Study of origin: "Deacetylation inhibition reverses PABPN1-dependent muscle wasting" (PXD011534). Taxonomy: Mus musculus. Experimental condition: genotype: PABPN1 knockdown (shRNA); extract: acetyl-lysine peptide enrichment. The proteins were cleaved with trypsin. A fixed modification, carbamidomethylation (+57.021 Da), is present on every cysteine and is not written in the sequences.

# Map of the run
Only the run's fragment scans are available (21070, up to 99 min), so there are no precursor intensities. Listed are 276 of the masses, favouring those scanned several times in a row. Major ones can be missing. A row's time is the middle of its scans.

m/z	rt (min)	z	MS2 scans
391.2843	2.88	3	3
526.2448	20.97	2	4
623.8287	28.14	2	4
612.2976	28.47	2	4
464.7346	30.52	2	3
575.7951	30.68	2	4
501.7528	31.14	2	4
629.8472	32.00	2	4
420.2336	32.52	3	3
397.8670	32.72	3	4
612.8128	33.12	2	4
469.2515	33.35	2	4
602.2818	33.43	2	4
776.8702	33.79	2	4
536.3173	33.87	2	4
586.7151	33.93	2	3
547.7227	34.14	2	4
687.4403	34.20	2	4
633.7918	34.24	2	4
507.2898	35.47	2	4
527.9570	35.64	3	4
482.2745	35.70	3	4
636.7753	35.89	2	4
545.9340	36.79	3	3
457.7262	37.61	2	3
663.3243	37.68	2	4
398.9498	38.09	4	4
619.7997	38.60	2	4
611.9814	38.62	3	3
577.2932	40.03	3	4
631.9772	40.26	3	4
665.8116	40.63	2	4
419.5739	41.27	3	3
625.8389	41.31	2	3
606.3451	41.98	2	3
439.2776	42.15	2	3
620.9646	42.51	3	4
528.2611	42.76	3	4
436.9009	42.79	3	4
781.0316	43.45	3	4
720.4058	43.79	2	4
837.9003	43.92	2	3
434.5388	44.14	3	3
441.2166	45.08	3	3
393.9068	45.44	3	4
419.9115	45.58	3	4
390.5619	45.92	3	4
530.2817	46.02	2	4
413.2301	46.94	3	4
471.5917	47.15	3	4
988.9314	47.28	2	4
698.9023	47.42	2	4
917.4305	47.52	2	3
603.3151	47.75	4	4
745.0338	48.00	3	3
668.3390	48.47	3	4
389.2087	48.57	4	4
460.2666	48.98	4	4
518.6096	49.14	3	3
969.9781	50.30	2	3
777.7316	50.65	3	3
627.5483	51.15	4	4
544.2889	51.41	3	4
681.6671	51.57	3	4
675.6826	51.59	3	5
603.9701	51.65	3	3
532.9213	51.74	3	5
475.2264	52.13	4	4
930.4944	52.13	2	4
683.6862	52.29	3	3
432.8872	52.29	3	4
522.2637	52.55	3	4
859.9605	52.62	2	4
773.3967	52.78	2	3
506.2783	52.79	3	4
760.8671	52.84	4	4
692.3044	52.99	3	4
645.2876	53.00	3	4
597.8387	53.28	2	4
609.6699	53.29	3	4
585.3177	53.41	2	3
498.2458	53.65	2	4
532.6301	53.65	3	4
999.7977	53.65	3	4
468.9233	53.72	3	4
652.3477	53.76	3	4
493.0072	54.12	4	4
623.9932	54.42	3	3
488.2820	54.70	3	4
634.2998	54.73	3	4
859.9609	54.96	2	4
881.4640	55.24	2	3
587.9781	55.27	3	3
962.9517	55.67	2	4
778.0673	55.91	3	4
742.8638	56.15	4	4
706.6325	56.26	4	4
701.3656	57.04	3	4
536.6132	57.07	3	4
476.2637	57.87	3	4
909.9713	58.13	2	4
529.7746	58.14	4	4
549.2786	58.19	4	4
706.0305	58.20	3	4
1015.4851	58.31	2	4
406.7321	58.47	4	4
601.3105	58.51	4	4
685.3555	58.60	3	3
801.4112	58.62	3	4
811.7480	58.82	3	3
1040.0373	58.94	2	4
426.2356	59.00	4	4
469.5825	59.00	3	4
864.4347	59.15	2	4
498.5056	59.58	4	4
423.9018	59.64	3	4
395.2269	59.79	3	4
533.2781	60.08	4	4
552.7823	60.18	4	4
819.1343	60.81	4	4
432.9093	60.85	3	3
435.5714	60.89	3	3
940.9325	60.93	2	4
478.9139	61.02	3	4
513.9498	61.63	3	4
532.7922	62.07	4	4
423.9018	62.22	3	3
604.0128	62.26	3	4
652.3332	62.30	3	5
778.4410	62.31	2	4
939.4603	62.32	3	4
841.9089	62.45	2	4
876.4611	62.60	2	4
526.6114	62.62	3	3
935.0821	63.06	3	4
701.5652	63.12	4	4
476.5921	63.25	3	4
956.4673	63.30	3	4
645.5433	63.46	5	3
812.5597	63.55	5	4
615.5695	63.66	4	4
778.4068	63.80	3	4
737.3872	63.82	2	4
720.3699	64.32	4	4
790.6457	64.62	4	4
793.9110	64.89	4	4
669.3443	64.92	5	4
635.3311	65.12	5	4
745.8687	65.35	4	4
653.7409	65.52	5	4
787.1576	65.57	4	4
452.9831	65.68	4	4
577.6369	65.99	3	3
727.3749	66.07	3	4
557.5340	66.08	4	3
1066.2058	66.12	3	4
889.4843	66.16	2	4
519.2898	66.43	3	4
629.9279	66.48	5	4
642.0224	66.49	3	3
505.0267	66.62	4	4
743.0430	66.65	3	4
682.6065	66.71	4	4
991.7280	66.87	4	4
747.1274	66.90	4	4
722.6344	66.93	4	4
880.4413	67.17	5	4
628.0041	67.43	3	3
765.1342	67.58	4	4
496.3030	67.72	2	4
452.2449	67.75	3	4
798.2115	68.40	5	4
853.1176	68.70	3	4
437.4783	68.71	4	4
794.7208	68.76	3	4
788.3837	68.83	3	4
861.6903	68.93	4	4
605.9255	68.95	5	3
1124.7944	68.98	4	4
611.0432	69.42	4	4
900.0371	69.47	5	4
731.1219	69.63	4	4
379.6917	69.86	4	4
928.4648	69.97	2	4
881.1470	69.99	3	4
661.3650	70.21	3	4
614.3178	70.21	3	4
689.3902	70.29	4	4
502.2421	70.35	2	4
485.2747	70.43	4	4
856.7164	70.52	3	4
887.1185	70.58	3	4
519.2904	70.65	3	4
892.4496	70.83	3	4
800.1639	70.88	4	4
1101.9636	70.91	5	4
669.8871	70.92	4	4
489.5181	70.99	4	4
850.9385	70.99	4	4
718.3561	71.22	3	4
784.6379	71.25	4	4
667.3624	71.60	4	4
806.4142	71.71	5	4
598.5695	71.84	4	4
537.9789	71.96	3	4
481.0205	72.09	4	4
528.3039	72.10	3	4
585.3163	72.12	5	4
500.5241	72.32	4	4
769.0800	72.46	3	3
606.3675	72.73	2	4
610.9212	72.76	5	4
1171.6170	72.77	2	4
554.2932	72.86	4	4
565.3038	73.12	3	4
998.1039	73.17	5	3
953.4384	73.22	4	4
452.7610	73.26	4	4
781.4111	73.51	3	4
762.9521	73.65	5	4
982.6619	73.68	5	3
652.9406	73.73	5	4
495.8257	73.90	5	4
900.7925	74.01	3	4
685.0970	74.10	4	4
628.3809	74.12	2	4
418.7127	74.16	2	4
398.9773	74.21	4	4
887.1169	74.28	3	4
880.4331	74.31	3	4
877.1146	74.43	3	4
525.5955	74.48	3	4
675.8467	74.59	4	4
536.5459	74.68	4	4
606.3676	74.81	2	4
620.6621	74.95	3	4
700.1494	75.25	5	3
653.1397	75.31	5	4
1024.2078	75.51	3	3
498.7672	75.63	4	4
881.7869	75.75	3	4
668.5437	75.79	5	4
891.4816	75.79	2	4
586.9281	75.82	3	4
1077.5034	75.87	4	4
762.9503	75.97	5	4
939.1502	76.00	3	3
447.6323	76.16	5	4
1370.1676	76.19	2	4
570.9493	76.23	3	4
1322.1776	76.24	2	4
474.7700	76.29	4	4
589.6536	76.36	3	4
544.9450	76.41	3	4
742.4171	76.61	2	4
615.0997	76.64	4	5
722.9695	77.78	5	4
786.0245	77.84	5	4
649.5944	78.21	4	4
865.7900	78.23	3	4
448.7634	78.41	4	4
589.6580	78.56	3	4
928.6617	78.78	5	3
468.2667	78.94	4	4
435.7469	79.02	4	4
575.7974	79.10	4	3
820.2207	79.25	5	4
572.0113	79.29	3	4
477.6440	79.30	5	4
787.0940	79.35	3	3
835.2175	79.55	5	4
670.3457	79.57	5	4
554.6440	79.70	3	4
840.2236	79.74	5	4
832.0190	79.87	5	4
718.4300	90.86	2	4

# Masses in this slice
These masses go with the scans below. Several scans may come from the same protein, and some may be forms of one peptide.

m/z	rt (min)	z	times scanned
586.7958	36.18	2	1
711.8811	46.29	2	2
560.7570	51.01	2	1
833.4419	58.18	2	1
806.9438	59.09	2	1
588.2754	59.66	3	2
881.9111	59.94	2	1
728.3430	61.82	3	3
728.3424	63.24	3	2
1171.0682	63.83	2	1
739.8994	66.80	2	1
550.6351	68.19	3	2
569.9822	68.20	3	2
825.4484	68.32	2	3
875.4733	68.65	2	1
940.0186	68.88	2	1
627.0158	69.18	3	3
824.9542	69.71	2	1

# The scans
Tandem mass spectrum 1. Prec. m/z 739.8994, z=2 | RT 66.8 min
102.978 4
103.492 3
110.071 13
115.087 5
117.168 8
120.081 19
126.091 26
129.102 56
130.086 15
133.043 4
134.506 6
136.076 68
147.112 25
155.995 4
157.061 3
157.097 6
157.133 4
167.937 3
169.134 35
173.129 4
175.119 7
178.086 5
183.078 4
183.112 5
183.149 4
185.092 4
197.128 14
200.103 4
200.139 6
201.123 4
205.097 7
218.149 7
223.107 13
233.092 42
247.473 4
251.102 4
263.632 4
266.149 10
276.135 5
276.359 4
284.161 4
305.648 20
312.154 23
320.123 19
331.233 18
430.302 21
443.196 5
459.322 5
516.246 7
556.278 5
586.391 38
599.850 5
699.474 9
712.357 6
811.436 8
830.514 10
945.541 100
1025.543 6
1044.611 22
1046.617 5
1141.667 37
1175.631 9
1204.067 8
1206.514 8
Fragment annotation:
945.54,y9
136.08,Imm-Y
129.10,y1-H2O
233.09,b2-H2O
586.39,y6
1141.67,y11
169.13,internal PV-CO
147.11,y1
312.15,internal PVD
1044.61,y10
430.30,y4
320.12,b3-H2O
331.23,y3
130.09,y1-NH3
197.13,internal PV
223.11,a2
830.51,y8
266.15,internal SPV-H2O
699.47,y7
516.25,b5-H2O
218.15,y2
157.10,internal GV
200.14,y2-H2O
443.20,internal PVDM
556.28,internal PVDML
201.12,y2-NH3
284.16,internal SPV
251.10,b2
185.09,internal SP
Best match: YSSPVDMLGVVLAK
Est. probability: 99%
Protein: Nebulin (Neb, A0A571BF58)

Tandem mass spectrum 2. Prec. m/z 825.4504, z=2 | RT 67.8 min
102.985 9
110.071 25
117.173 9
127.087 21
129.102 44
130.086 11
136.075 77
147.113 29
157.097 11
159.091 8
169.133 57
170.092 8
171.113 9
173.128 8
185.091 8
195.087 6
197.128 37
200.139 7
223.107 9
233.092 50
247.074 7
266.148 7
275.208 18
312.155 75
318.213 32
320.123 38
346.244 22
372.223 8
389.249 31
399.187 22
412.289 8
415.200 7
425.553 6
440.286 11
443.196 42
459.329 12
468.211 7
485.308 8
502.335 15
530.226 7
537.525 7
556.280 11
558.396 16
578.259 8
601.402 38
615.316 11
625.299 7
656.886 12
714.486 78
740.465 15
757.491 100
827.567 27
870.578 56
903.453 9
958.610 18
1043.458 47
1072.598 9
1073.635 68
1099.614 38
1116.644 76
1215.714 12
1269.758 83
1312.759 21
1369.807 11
Against scan 1, this peptide measures about 171.10 Da heavier. Shared peaks include that scan's y1. Moved by the same mass: that scan's y2 to 389.25 (y3 here), y3 to 502.34 (y4 here), y4 to 601.40 (y5 here), y6 to 757.49 (y7 here), y7 to 870.58 (y8 here).
Fragment annotation:
757.49,y7
136.08,Imm-Y
1116.64,y10
312.16,internal PVD
169.13,internal PV-CO
870.58,y8
233.09,b2-H2O
129.10,y1-H2O
443.20,internal PVDM
1099.61,y10-NH3
320.12,b3-H2O
601.40,y5
197.13,internal PV
318.21,y2
389.25,y3
147.11,y1
399.19,internal SPVD
1312.76,y12
502.34,y4
740.47,y7-NH3
1215.71,y11
656.89,y12++
556.28,internal PVDML
130.09,y1-NH3
157.10,internal GV
223.11,a2
171.11,internal LG
372.22,y3-NH3
485.31,y4-NH3
185.09,internal SP
247.07,internal DM
Best match: YSSPVDMLGVVLAK(carb)K
Est. probability: 90%
Protein: Nebulin (Neb, A0A571BF58)

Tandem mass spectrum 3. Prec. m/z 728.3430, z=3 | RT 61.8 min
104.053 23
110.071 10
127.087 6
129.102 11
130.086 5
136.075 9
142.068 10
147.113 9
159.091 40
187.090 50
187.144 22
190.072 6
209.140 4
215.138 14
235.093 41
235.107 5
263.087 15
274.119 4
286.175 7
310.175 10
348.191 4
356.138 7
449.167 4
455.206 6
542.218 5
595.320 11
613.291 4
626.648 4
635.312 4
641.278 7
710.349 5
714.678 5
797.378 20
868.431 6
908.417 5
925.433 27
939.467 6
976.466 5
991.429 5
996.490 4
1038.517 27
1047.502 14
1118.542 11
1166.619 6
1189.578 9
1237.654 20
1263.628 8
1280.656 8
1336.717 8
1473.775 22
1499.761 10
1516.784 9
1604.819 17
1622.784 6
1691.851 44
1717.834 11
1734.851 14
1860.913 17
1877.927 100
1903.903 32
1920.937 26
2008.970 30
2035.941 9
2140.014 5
Fragment annotation: nothing assigned
Best match: no confident match

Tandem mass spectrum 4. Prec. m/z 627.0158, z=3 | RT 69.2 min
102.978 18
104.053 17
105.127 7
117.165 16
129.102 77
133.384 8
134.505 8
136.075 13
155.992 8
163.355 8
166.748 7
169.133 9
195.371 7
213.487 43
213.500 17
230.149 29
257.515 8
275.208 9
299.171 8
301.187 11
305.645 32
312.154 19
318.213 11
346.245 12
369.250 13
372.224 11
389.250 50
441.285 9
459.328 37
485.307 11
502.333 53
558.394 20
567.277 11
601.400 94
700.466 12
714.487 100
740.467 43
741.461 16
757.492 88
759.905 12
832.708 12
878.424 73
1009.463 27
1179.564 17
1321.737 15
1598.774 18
Against scan 2, this peptide measures about 229.14 Da heavier. Shared peaks include scan 2's y2, y3, y4, y5 and y7.
Fragment annotation:
601.40,y5
757.49,y7
129.10,y1-H2O
878.42,b8
502.33,y4
389.25,y3
740.47,y7-NH3
230.15,b2
1009.46,b9
312.15,internal PVD
104.05,Imm-M
1179.56,b11
136.08,Imm-Y
369.25,internal LGVV
700.47,y6
567.28,b5
318.21,y2
301.19,y2-NH3
372.22,y3-NH3
485.31,y4-NH3
Best match: TKYSSPVDMLGVVLAK(carb)K
Est. probability: 90%
Protein: Nebulin (Neb, A0A571BF58)

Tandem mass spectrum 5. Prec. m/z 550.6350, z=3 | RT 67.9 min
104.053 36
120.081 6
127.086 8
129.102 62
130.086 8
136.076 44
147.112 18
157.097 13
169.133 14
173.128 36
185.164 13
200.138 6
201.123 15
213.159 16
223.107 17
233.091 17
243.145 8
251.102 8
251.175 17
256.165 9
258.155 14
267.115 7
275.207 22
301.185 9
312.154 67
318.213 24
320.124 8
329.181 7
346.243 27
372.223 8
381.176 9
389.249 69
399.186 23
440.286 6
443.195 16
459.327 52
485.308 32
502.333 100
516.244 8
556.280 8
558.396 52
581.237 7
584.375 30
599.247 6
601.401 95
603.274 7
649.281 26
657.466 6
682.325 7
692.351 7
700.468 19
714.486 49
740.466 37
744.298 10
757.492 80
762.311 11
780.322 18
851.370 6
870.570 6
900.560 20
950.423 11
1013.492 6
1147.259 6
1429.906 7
Same neutral mass as scan 2, at another charge and at about the same time. Recurring here: scan 2's y1, y2, y3, y4, y5, y7 and y8.
Fragment annotation:
502.33,y4
601.40,y5
757.49,y7
389.25,y3
312.15,internal PVD
129.10,y1-H2O
136.08,Imm-Y
740.47,y7-NH3
104.05,Imm-M
485.31,y4-NH3
584.38,y5-NH3
649.28,b6
318.21,y2
399.19,internal SPVD
700.47,y6
147.11,y1
780.32,b7
223.11,a2
233.09,b2-H2O
213.16,internal VL
443.20,internal PVDM
185.16,internal VL-CO
157.10,internal GV
950.42,b9
762.31,b7-H2O
301.19,y2-NH3
256.17,internal GVV
320.12,b3-H2O
372.22,y3-NH3
130.09,y1-NH3
251.10,b2
556.28,internal PVDML
243.15,internal AK(carb)
516.24,b5-H2O
870.57,y8
Best match: YSSPVDMLGVVLAK(carb)K
Est. probability: 90%
Protein: Nebulin (Neb, A0A571BF58)

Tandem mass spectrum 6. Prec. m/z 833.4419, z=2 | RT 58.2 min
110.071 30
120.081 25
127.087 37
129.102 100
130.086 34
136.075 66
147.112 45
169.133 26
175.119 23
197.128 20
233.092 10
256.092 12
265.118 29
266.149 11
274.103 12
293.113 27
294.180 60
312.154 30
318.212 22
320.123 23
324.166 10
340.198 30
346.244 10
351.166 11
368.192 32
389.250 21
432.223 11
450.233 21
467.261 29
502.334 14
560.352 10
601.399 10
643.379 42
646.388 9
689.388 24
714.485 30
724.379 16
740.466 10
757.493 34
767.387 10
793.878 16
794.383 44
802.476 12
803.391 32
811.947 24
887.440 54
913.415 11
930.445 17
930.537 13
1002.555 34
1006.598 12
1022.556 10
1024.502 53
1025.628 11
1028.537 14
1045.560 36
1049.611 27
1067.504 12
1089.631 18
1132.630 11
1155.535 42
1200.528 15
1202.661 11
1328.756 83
Against scan 2, the neutral mass is about 15.98 Da heavier. Recurring here: that scan's y1, y2, y3, y4, y5 and y7. Moved by the same mass: that scan's y10 to 1132.63, y12 to 1328.76.
Fragment annotation:
129.10,y1-H2O
1328.76,y12
136.08,Imm-Y
147.11,y1
130.09,y1-NH3
757.49,y7
312.15,internal PVD
320.12,b3-H2O
318.21,y2
389.25,y3
502.33,y4
1132.63,y10
601.40,y5
740.47,y7-NH3
233.09,b2-H2O
Best match: YSSPVDM(ox)LGVVLAK(carb)K
Est. probability: 90%
Protein: Nebulin (Neb, A0A571BF58)

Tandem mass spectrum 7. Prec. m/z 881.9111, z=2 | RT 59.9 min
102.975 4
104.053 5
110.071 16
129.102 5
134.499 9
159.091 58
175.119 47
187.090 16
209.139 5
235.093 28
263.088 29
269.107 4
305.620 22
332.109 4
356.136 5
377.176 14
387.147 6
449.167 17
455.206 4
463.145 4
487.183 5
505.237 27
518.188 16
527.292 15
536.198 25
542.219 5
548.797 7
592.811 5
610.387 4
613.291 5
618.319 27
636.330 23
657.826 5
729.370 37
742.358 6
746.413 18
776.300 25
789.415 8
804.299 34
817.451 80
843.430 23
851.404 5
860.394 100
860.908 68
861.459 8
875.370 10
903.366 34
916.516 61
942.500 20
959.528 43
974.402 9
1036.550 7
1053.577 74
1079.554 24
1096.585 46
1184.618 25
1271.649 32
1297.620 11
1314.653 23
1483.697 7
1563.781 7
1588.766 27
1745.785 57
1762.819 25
Fragment annotation:
159.09,Imm-W
175.12,y1
1096.59,y9
959.53,y8
804.30,b6
903.37,b7
263.09,b2
235.09,a2
618.32,y5
505.24,y4
1762.82,precursor
776.30,a6
536.20,b4
1079.55,y9-NH3
1314.65,y11
843.43,y7-NH3
942.50,y8-NH3
449.17,b3
518.19,b4-H2O
110.07,Imm-H
377.18,y3
1297.62,y11-NH3
875.37,a7
974.40,b8
789.42,y6
1483.70,y12-NH3
548.80,y9++
742.36,y12-NH3++
657.83,y11++
104.05,Imm-M
542.22,internal WSMH
356.14,internal SMH
269.11,internal MH
455.21,internal SMHV
Best match: MMWSMHVAK(carb)IQSDR
Est. probability: 90%
Protein: Nebulin (Neb, A0A571BF58)

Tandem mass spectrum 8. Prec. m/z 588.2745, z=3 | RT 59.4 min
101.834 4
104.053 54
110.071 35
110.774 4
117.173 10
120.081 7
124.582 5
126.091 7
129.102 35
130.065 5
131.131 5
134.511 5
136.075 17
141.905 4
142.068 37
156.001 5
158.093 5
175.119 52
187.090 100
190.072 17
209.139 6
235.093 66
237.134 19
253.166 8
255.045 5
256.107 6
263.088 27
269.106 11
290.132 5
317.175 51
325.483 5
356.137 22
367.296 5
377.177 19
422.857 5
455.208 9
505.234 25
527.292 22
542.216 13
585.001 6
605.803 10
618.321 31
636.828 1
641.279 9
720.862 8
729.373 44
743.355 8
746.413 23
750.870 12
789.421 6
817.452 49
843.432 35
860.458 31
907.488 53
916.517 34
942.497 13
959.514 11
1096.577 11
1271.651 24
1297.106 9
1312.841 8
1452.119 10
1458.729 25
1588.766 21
The same neutral mass and time as scan 7, whose b2, y3, y4, y5, y6, y8 and y9 are here too. So it is probably the same peptide, though this scan can't settle it alone.
Fragment annotation: nothing assigned
Best match: no reliable match

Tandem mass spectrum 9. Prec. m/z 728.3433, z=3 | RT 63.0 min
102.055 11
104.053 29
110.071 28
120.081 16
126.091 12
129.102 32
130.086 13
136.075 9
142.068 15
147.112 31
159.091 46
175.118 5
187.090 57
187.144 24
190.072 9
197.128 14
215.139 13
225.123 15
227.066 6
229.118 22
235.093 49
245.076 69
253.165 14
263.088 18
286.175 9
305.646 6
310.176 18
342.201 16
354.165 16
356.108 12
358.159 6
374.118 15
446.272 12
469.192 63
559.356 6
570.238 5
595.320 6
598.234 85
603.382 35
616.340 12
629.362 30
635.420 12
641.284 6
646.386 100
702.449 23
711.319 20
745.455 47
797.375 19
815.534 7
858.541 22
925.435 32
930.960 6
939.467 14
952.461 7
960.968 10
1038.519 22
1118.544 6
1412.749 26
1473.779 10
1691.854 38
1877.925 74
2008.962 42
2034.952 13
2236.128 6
Fragment annotation:
245.08,b2-H2O
235.09,a2
159.09,Imm-W
925.44,y7
129.10,y1-H2O
147.11,y1
104.05,Imm-M
110.07,Imm-H
1038.52,y8
797.38,y6
263.09,b2
310.18,y2
130.09,y1-NH3
126.09,Imm-K(ac)-NH3
102.06,Imm-E
136.08,Imm-Y
595.32,y4
Best match: MMWSMHVAK(ac)IQSDREYK via the M+1 peak
Est. probability: 80%
Close rivals: (ac)-MMWSMHVAKIQSDREYK via the M+1 peak (5%)
The site of the modification is ambiguous.
Protein: Nebulin (Neb, A0A571BF58)

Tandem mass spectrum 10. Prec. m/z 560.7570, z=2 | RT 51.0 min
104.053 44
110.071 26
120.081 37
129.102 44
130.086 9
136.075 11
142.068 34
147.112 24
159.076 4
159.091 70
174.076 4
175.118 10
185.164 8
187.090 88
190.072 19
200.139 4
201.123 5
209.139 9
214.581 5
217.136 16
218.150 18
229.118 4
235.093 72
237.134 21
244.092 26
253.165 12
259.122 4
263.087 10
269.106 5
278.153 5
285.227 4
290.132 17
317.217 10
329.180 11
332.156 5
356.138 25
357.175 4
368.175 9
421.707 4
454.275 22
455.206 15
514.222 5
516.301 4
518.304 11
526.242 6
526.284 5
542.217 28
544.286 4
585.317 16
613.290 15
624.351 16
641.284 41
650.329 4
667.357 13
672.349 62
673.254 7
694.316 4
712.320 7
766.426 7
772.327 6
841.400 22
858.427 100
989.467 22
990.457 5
Against scan 7, this peptide measures about 642.31 Da lighter. The peaks in common include scan 7's b2. Moved by the same mass: scan 7's y8 to 317.22 (y3 here), y9 to 454.28 (y4 here), y11 to 672.35 (y6 here).
Fragment annotation:
858.43,y7
235.09,a2
159.09,Imm-W
672.35,y6
104.05,Imm-M
129.10,y1-H2O
542.22,internal WSMH
110.07,Imm-H
356.14,internal SMH
147.11,y1
989.47,y8
841.40,y7-NH3
454.28,y4
237.13,internal HV
218.15,y2
585.32,y5
455.21,internal SMHV
263.09,b2
317.22,y3
368.18,internal MHV
209.14,internal HV-CO
130.09,y1-NH3
269.11,internal MH
201.12,y2-NH3
200.14,y2-H2O
Best match: MMWSMHVAK
Est. probability: 99%
Protein: Nebulin (Neb, A0A571BF58)

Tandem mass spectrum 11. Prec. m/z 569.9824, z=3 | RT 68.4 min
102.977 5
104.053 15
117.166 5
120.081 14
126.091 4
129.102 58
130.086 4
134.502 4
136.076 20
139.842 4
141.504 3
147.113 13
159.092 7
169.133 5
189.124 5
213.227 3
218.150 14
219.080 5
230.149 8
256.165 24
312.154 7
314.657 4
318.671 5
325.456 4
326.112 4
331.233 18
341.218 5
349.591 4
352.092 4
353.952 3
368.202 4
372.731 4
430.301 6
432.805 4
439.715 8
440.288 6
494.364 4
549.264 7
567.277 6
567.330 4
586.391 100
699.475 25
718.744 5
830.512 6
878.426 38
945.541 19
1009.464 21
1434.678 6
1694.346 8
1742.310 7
Relative to scan 1, the neutral mass is about 229.14 Da heavier. The peaks in common include scan 1's y1, y2, y3, y4, y6, y7, y8 and y9.
Fragment annotation:
586.39,y6
129.10,y1-H2O
878.43,b8
699.48,y7
256.17,internal GVV
1009.46,b9
136.08,Imm-Y
945.54,y9
331.23,y3
104.05,Imm-M
218.15,y2
147.11,y1
230.15,b2
439.72,b8++
312.15,internal PVD
549.26,b5-H2O
430.30,y4
567.28,b5
830.51,y8
130.09,y1-NH3
Best match: TKYSSPVDMLGVVLAK
Est. probability: 99%
Protein: Nebulin (Neb, A0A571BF58)

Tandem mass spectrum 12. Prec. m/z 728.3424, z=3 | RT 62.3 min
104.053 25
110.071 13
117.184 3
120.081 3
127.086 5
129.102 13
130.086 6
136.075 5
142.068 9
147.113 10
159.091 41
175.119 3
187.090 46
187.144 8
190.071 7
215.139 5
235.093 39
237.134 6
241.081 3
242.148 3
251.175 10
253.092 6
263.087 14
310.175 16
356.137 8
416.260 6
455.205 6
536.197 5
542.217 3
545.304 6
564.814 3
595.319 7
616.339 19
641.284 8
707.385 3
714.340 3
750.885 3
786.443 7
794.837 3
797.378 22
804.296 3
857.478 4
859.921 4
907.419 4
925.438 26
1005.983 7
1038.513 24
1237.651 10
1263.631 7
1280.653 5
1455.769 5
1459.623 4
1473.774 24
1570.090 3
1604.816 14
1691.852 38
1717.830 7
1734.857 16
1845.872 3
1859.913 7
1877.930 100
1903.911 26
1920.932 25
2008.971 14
Relative to scan 7, the neutral mass is about 420.20 Da heavier. Shared peaks include that scan's b2, b4 and b6. Moved by the same mass: scan 7's y1 to 595.32 (y4 here), y3 to 797.38 (y6 here), y4 to 925.44 (y7 here), y5 to 1038.51 (y8 here), y11 to 1734.86 (y14 here).
Fragment annotation:
159.09,Imm-W
235.09,a2
1903.91,y15-NH3
925.44,y7
104.05,Imm-M
1920.93,y15
1038.51,y8
797.38,y6
310.18,y2
1734.86,y14
263.09,b2
110.07,Imm-H
129.10,y1-H2O
147.11,y1
356.14,internal SMH
1717.83,y14-NH3
1263.63,y10-NH3
595.32,y4
455.21,internal SMHV
130.09,y1-NH3
237.13,internal HV
536.20,b4
1280.65,y10
136.08,Imm-Y
907.42,y7-H2O
804.30,b6
542.22,internal WSMH
242.15,internal IQ
Best match: MMWSMHVAK(carb)IQSDREYK
Est. probability: 85%
Protein: Nebulin (Neb, A0A571BF58)

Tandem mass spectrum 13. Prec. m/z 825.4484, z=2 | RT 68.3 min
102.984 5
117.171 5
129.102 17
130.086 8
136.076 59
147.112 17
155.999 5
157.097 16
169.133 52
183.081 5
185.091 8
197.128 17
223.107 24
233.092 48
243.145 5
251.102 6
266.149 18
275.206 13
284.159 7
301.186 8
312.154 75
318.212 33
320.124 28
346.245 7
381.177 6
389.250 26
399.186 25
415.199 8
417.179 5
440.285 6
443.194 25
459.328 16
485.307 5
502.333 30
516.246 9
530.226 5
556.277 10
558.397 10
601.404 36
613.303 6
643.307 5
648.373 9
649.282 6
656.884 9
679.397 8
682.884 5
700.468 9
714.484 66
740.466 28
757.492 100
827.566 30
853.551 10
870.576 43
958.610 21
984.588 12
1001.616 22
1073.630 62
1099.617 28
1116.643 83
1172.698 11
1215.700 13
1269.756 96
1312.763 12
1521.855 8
The same neutral mass as scan 5, at another charge and at about the same time. Shared peaks include that scan's y1, y2, y3, y4, y5, y6, y7 and y8.
Fragment annotation:
757.49,y7
1116.64,y10
312.15,internal PVD
136.08,Imm-Y
169.13,internal PV-CO
233.09,b2-H2O
870.58,y8
601.40,y5
318.21,y2
502.33,y4
740.47,y7-NH3
320.12,b3-H2O
1099.62,y10-NH3
389.25,y3
443.19,internal PVDM
399.19,internal SPVD
223.11,a2
1001.62,y9
266.15,internal SPV-H2O
197.13,internal PV
147.11,y1
129.10,y1-H2O
157.10,internal GV
1215.70,y11
1312.76,y12
984.59,y9-NH3
853.55,y8-NH3
556.28,internal PVDML
656.88,y12++
700.47,y6
516.25,b5-H2O
648.37,y12-NH3++
130.09,y1-NH3
185.09,internal SP
301.19,y2-NH3
284.16,internal SPV
613.30,internal PVDMLG
251.10,b2
649.28,b6
417.18,b4-H2O
243.15,internal AK(carb)
485.31,y4-NH3
Best match: YSSPVDMLGVVLAK(carb)K
Est. probability: 90%
Protein: Nebulin (Neb, A0A571BF58)

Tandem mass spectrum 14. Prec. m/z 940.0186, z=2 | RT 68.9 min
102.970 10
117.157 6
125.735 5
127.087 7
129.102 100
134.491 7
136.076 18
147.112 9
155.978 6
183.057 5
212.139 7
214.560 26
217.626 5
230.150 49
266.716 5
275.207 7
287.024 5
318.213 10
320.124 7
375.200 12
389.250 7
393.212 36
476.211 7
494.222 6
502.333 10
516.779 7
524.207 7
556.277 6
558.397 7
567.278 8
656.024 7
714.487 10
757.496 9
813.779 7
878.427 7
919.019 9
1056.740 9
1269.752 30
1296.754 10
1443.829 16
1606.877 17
Same neutral mass as scan 4, at another charge and at about the same time. The peaks in common include scan 4's b2, b5, b8, y2, y3, y4 and y7.
Fragment annotation:
129.10,y1-H2O
230.15,b2
393.21,b3
136.08,Imm-Y
375.20,b3-H2O
502.33,y4
318.21,y2
757.50,y7
147.11,y1
567.28,b5
878.43,b8
389.25,y3
212.14,b2-H2O
556.28,internal PVDML
Best match: TKYSSPVDMLGVVLAK(carb)K
Est. probability: 85%
Protein: Nebulin (Neb, A0A571BF58)

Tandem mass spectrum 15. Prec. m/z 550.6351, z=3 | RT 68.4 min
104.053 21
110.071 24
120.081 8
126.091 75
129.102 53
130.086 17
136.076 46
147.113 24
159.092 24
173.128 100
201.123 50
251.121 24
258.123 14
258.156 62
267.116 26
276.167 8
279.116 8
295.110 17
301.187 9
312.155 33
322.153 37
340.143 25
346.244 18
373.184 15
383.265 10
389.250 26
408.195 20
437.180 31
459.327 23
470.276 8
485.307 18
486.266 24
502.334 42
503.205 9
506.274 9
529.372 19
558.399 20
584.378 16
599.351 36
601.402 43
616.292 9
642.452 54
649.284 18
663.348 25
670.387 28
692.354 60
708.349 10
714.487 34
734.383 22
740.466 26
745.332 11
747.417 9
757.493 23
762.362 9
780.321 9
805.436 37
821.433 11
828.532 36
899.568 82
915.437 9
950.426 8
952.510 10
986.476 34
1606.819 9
The same precursor as scan 5. Recurring here: that scan's b6, b7, b9, y1, y3, y4, y5 and y7.
Fragment annotation:
129.10,y1-H2O
136.08,Imm-Y
601.40,y5
502.33,y4
599.35,y11-H2O++
312.16,internal PVD
740.47,y7-NH3
389.25,y3
147.11,y1
757.49,y7
104.05,Imm-M
649.28,b6
485.31,y4-NH3
130.09,y1-NH3
584.38,y5-NH3
383.27,internal VVLA
780.32,b7
301.19,y2-NH3
950.43,b9
Best match: YSSPVDMLGVVLAK(carb)K
Est. probability: 90%
Protein: Nebulin (Neb, A0A571BF58)

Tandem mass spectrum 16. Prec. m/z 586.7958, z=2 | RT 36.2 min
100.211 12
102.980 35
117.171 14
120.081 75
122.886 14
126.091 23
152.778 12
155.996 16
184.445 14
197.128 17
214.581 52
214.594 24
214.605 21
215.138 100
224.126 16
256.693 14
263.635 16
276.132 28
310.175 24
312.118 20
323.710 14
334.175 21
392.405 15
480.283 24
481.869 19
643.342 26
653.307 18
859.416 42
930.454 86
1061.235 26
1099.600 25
Fragment annotation:
215.14,a2
930.45,y7
859.42,y6
643.34,y4
310.18,y2
480.28,y3
126.09,Imm-K(ac)-NH3
Best match: EIASEYK(ac)YK
Est. probability: 98%
Protein: Nebulin (Neb, A0A571BF58)

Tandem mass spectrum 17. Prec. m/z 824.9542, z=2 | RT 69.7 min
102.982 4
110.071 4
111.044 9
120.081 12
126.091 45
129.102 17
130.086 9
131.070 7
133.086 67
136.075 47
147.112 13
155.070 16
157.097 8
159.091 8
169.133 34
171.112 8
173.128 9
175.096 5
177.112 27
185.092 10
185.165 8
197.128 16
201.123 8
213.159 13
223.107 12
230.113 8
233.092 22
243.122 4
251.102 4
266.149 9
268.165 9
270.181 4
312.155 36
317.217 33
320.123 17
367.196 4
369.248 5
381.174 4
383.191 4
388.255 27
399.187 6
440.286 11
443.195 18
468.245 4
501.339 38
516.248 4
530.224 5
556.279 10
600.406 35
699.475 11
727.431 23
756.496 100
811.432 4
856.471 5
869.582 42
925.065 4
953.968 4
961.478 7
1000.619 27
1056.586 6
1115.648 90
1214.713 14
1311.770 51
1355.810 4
Relative to scan 13, this peptide measures about 0.99 Da lighter. Shared peaks include that scan's b2 and y1. Shifted by that mass: scan 13's y2 to 317.22, y3 to 388.26, y4 to 501.34, y5 to 600.41, y6 to 699.48.
Fragment annotation:
756.50,y7
1115.65,y10
1311.77,y12
136.08,Imm-Y
126.09,Imm-K(ac)-NH3
869.58,y8
501.34,y4
312.16,internal PVD
600.41,y5
169.13,internal PV-CO
317.22,y2
388.26,y3
1000.62,y9
233.09,b2-H2O
443.20,internal PVDM
129.10,y1-H2O
320.12,b3-H2O
197.13,internal PV
1214.71,y11
213.16,internal VL
147.11,y1
223.11,a2
699.48,y6
185.09,internal SP
556.28,internal PVDML
130.09,y1-NH3
157.10,internal GV
185.17,internal VL-CO
171.11,internal LG
399.19,internal SPVD
369.25,internal LGVV
270.18,internal LGV
251.10,b2
516.25,b5-H2O
Best match: YSSPVDMLGVVLAK(ac)K
Est. probability: 99%
Protein: Nebulin (Neb, A0A571BF58)

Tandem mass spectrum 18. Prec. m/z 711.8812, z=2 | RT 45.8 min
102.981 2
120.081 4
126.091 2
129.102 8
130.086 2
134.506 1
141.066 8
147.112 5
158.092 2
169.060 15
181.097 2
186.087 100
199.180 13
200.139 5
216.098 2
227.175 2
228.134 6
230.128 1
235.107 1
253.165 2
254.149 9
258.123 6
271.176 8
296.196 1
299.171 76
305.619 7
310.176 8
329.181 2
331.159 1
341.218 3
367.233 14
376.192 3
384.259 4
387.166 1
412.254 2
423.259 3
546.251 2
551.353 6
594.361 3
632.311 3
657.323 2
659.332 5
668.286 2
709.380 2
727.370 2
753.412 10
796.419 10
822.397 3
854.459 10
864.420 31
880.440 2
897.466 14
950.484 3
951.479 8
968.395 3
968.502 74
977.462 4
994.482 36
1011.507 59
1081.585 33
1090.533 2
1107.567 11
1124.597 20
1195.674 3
Fragment annotation:
186.09,b2
299.17,b3
1011.51,y8
994.48,y8-NH3
1124.60,y9
169.06,b2-NH3
897.47,y7
199.18,internal LI-CO
1107.57,y9-NH3
796.42,y6
129.10,y1-H2O
271.18,a3
310.18,y2
228.13,internal NL
200.14,internal NL-CO
147.11,y1
384.26,a4
423.26,y3
594.36,y4
341.22,internal NLI
227.18,internal LI
709.38,y5
880.44,y7-NH3
130.09,y1-NH3
412.25,b4
216.10,internal NT
329.18,internal INT
158.09,a2
Best match: ANLINTSDK(carb)LYK
Est. probability: 90%
Protein: Nebulin (Neb, A0A571BF58)

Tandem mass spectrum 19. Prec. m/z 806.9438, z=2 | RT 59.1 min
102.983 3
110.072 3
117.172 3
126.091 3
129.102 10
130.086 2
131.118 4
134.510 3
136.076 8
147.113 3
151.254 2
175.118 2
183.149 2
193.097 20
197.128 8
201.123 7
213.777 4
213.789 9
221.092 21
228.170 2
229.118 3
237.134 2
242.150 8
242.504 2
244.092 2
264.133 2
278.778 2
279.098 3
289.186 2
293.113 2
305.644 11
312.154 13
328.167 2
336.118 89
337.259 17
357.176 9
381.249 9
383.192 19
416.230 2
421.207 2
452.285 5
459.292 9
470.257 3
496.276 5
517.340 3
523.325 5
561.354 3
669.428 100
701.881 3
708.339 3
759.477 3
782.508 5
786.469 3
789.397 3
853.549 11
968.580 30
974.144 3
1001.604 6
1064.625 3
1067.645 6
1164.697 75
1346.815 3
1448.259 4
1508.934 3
Fragment annotation:
669.43,y6
336.12,b3
1164.70,y11
968.58,y9
221.09,b2
193.10,a2
383.19,internal PVDA
312.15,internal PVD
853.55,y8
129.10,y1-H2O
381.25,internal PIK(ac)
459.29,y4
136.08,Imm-Y
197.13,internal PV
242.15,internal K(ac)A
201.12,y2-NH3
1067.65,y10
782.51,y7
452.29,internal PIK(ac)A
496.28,internal PVDAI
523.33,internal PIK(ac)AA
229.12,internal DL
126.09,Imm-K(ac)-NH3
279.10,internal YD
147.11,y1
289.19,y3
130.09,y1-NH3
Best match: GYDLPVDAIPIK(ac)AAK
Est. probability: 90%
Protein: Nebulin (Neb, A0A571BF58)

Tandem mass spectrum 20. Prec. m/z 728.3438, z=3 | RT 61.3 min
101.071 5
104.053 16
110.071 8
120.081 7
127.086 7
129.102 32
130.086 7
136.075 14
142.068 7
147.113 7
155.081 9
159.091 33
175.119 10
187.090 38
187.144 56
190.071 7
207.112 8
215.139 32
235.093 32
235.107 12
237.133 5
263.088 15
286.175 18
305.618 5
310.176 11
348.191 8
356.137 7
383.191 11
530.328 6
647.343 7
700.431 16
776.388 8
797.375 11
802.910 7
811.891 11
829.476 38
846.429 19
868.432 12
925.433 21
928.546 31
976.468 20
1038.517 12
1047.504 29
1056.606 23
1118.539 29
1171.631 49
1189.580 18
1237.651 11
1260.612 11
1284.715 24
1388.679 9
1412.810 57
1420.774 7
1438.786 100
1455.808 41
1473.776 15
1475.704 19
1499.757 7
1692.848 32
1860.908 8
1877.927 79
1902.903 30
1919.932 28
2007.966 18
Fragment annotation:
1877.93,y15
159.09,Imm-W
129.10,y1-H2O
925.43,y7
846.43,y14++
104.05,Imm-M
1473.78,y12
136.08,Imm-Y
1038.52,y8
310.18,y2
797.38,y6
1237.65,y10
1860.91,y15-NH3
110.07,Imm-H
356.14,internal SMH
130.09,y1-NH3
147.11,y1
802.91,y13++
101.07,Imm-Q
Best match: (ac)-MMWSMHVAKIQSDREYK via the M+1 peak
Est. probability: 65%
Close rivals: MMWSMHVAK(ac)IQSDREYK via the M+1 peak (15%)
The site of the modification is ambiguous.
Protein: Nebulin (Neb, A0A571BF58)

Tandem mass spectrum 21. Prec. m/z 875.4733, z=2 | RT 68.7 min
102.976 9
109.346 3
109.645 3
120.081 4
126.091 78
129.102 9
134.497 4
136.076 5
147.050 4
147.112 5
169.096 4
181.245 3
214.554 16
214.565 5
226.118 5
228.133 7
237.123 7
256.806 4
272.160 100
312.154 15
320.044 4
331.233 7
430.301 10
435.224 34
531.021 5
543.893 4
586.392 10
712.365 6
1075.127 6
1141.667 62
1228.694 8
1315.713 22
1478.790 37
Against scan 11, the neutral mass is about 42.01 Da heavier. Recurring here: scan 11's y1, y3, y4 and y6. Moved by the same mass: that scan's b2 to 272.16.
Fragment annotation:
272.16,b2
126.09,Imm-K(ac)-NH3
1141.67,y11
1478.79,y14
435.22,b3
1315.71,y13
312.15,internal PVD
586.39,y6
430.30,y4
129.10,y1-H2O
1228.69,y12
331.23,y3
136.08,Imm-Y
147.11,y1
Best match: TK(ac)YSSPVDMLGVVLAK
Est. probability: 99%
Protein: Nebulin (Neb, A0A571BF58)

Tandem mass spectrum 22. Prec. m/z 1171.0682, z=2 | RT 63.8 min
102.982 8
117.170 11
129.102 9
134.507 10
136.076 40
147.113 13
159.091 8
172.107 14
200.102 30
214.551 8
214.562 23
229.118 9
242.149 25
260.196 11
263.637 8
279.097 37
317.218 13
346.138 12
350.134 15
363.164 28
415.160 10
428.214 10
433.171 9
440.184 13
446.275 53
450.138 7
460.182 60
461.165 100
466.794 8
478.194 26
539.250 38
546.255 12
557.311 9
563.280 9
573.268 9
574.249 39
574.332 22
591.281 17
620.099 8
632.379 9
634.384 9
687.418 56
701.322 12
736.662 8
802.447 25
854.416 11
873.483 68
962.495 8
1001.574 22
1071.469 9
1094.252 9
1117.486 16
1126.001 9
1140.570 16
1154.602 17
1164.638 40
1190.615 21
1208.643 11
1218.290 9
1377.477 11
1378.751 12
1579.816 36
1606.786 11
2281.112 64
Fragment annotation:
461.17,b4-NH3
873.48,y7
460.18,b4-H2O
687.42,y5
446.28,y3
136.08,Imm-Y
574.25,b5-NH3
279.10,internal YD
200.10,b2
363.16,b3
478.19,b4
802.45,y6
242.15,internal LQ
574.33,y4
591.28,b5
1117.49,b10-H2O
350.13,internal AYD
172.11,a2
147.11,y1
346.14,b3-NH3
701.32,b6-H2O
260.20,y2
428.21,internal ADLQ
229.12,internal DL
573.27,b5-H2O
557.31,y4-NH3
129.10,y1-H2O
563.28,a5
159.09,Imm-W
Best match: QAYDLQSDN(deam)VYK(ac)ADLQWLK
Est. probability: 80%
Close rivals: QAYDLQSDNVYK(ac)ADLQWLK via the M+1 peak (5%)
The 1 Da shift has two readings: isotope or deamidation.
Protein: Nebulin (Neb, A0A571BF58)

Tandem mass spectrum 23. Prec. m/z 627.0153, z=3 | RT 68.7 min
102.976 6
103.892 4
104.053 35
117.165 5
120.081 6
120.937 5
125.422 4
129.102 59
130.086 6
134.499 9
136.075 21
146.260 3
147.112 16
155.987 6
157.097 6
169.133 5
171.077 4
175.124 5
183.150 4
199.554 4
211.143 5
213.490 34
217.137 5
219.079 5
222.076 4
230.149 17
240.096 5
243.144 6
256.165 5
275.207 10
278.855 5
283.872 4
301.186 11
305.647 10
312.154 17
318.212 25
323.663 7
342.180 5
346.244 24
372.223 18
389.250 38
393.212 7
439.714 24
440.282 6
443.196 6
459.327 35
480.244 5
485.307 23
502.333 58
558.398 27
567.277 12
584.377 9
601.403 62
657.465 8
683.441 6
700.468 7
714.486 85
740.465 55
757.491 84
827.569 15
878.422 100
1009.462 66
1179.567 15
Same neutral mass as scan 14, in a different charge state and at about the same time. Recurring here: that scan's b3, b5, b8, y1, y2, y3, y4 and y7.
Fragment annotation:
878.42,b8
757.49,y7
1009.46,b9
601.40,y5
129.10,y1-H2O
502.33,y4
740.47,y7-NH3
389.25,y3
104.05,Imm-M
318.21,y2
439.71,b8++
485.31,y4-NH3
136.08,Imm-Y
372.22,y3-NH3
312.15,internal PVD
230.15,b2
147.11,y1
1179.57,b11
567.28,b5
301.19,y2-NH3
584.38,y5-NH3
700.47,y6
323.66,b6-H2O++
393.21,b3
243.14,internal AK(carb)
683.44,y6-NH3
443.20,internal PVDM
157.10,internal GV
130.09,y1-NH3
480.24,b4
256.17,internal GVV
Best match: TKYSSPVDMLGVVLAK(carb)K
Est. probability: 90%
Protein: Nebulin (Neb, A0A571BF58)

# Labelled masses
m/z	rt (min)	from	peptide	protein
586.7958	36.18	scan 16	EIASEYK(ac)YK	Neb
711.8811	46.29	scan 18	ANLINTSDK(carb)LYK	Neb
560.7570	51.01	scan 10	MMWSMHVAK	Neb
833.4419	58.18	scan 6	YSSPVDM(ox)LGVVLAK(carb)K	Neb
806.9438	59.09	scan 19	GYDLPVDAIPIK(ac)AAK	Neb
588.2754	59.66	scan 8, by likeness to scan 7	MMWSMHVAK(carb)IQSDR	Neb
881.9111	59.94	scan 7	MMWSMHVAK(carb)IQSDR	Neb
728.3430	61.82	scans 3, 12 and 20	MMWSMHVAK(carb)IQSDREYK	Neb
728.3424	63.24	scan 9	MMWSMHVAK(ac)IQSDREYK via the M+1 peak (site uncertain)	Neb
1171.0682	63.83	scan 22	QAYDLQSDN(deam)VYK(ac)ADLQWLK (uncertain)	Neb
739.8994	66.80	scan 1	YSSPVDMLGVVLAK	Neb
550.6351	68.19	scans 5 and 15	YSSPVDMLGVVLAK(carb)K	Neb
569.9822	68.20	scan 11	TKYSSPVDMLGVVLAK	Neb
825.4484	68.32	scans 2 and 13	YSSPVDMLGVVLAK(carb)K	Neb
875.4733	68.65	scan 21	TK(ac)YSSPVDMLGVVLAK	Neb
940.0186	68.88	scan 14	TKYSSPVDMLGVVLAK(carb)K	Neb
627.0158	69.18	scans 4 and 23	TKYSSPVDMLGVVLAK(carb)K	Neb
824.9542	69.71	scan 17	YSSPVDMLGVVLAK(ac)K	Neb

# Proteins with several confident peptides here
- Scans 1, 2, 4, 5, 6, 7, 9, 10, 11, 12, 13, 14, 15, 16, 17, 18, 19, 20, 21, 22 and 23: 11 peptides of Nebulin (Neb, A0A571BF58). These scans cover residues 2500-2511, 2521-2535, 2539-2547, 2569-2585, 2593-2609 and 2640-2658 of its 7523 residues.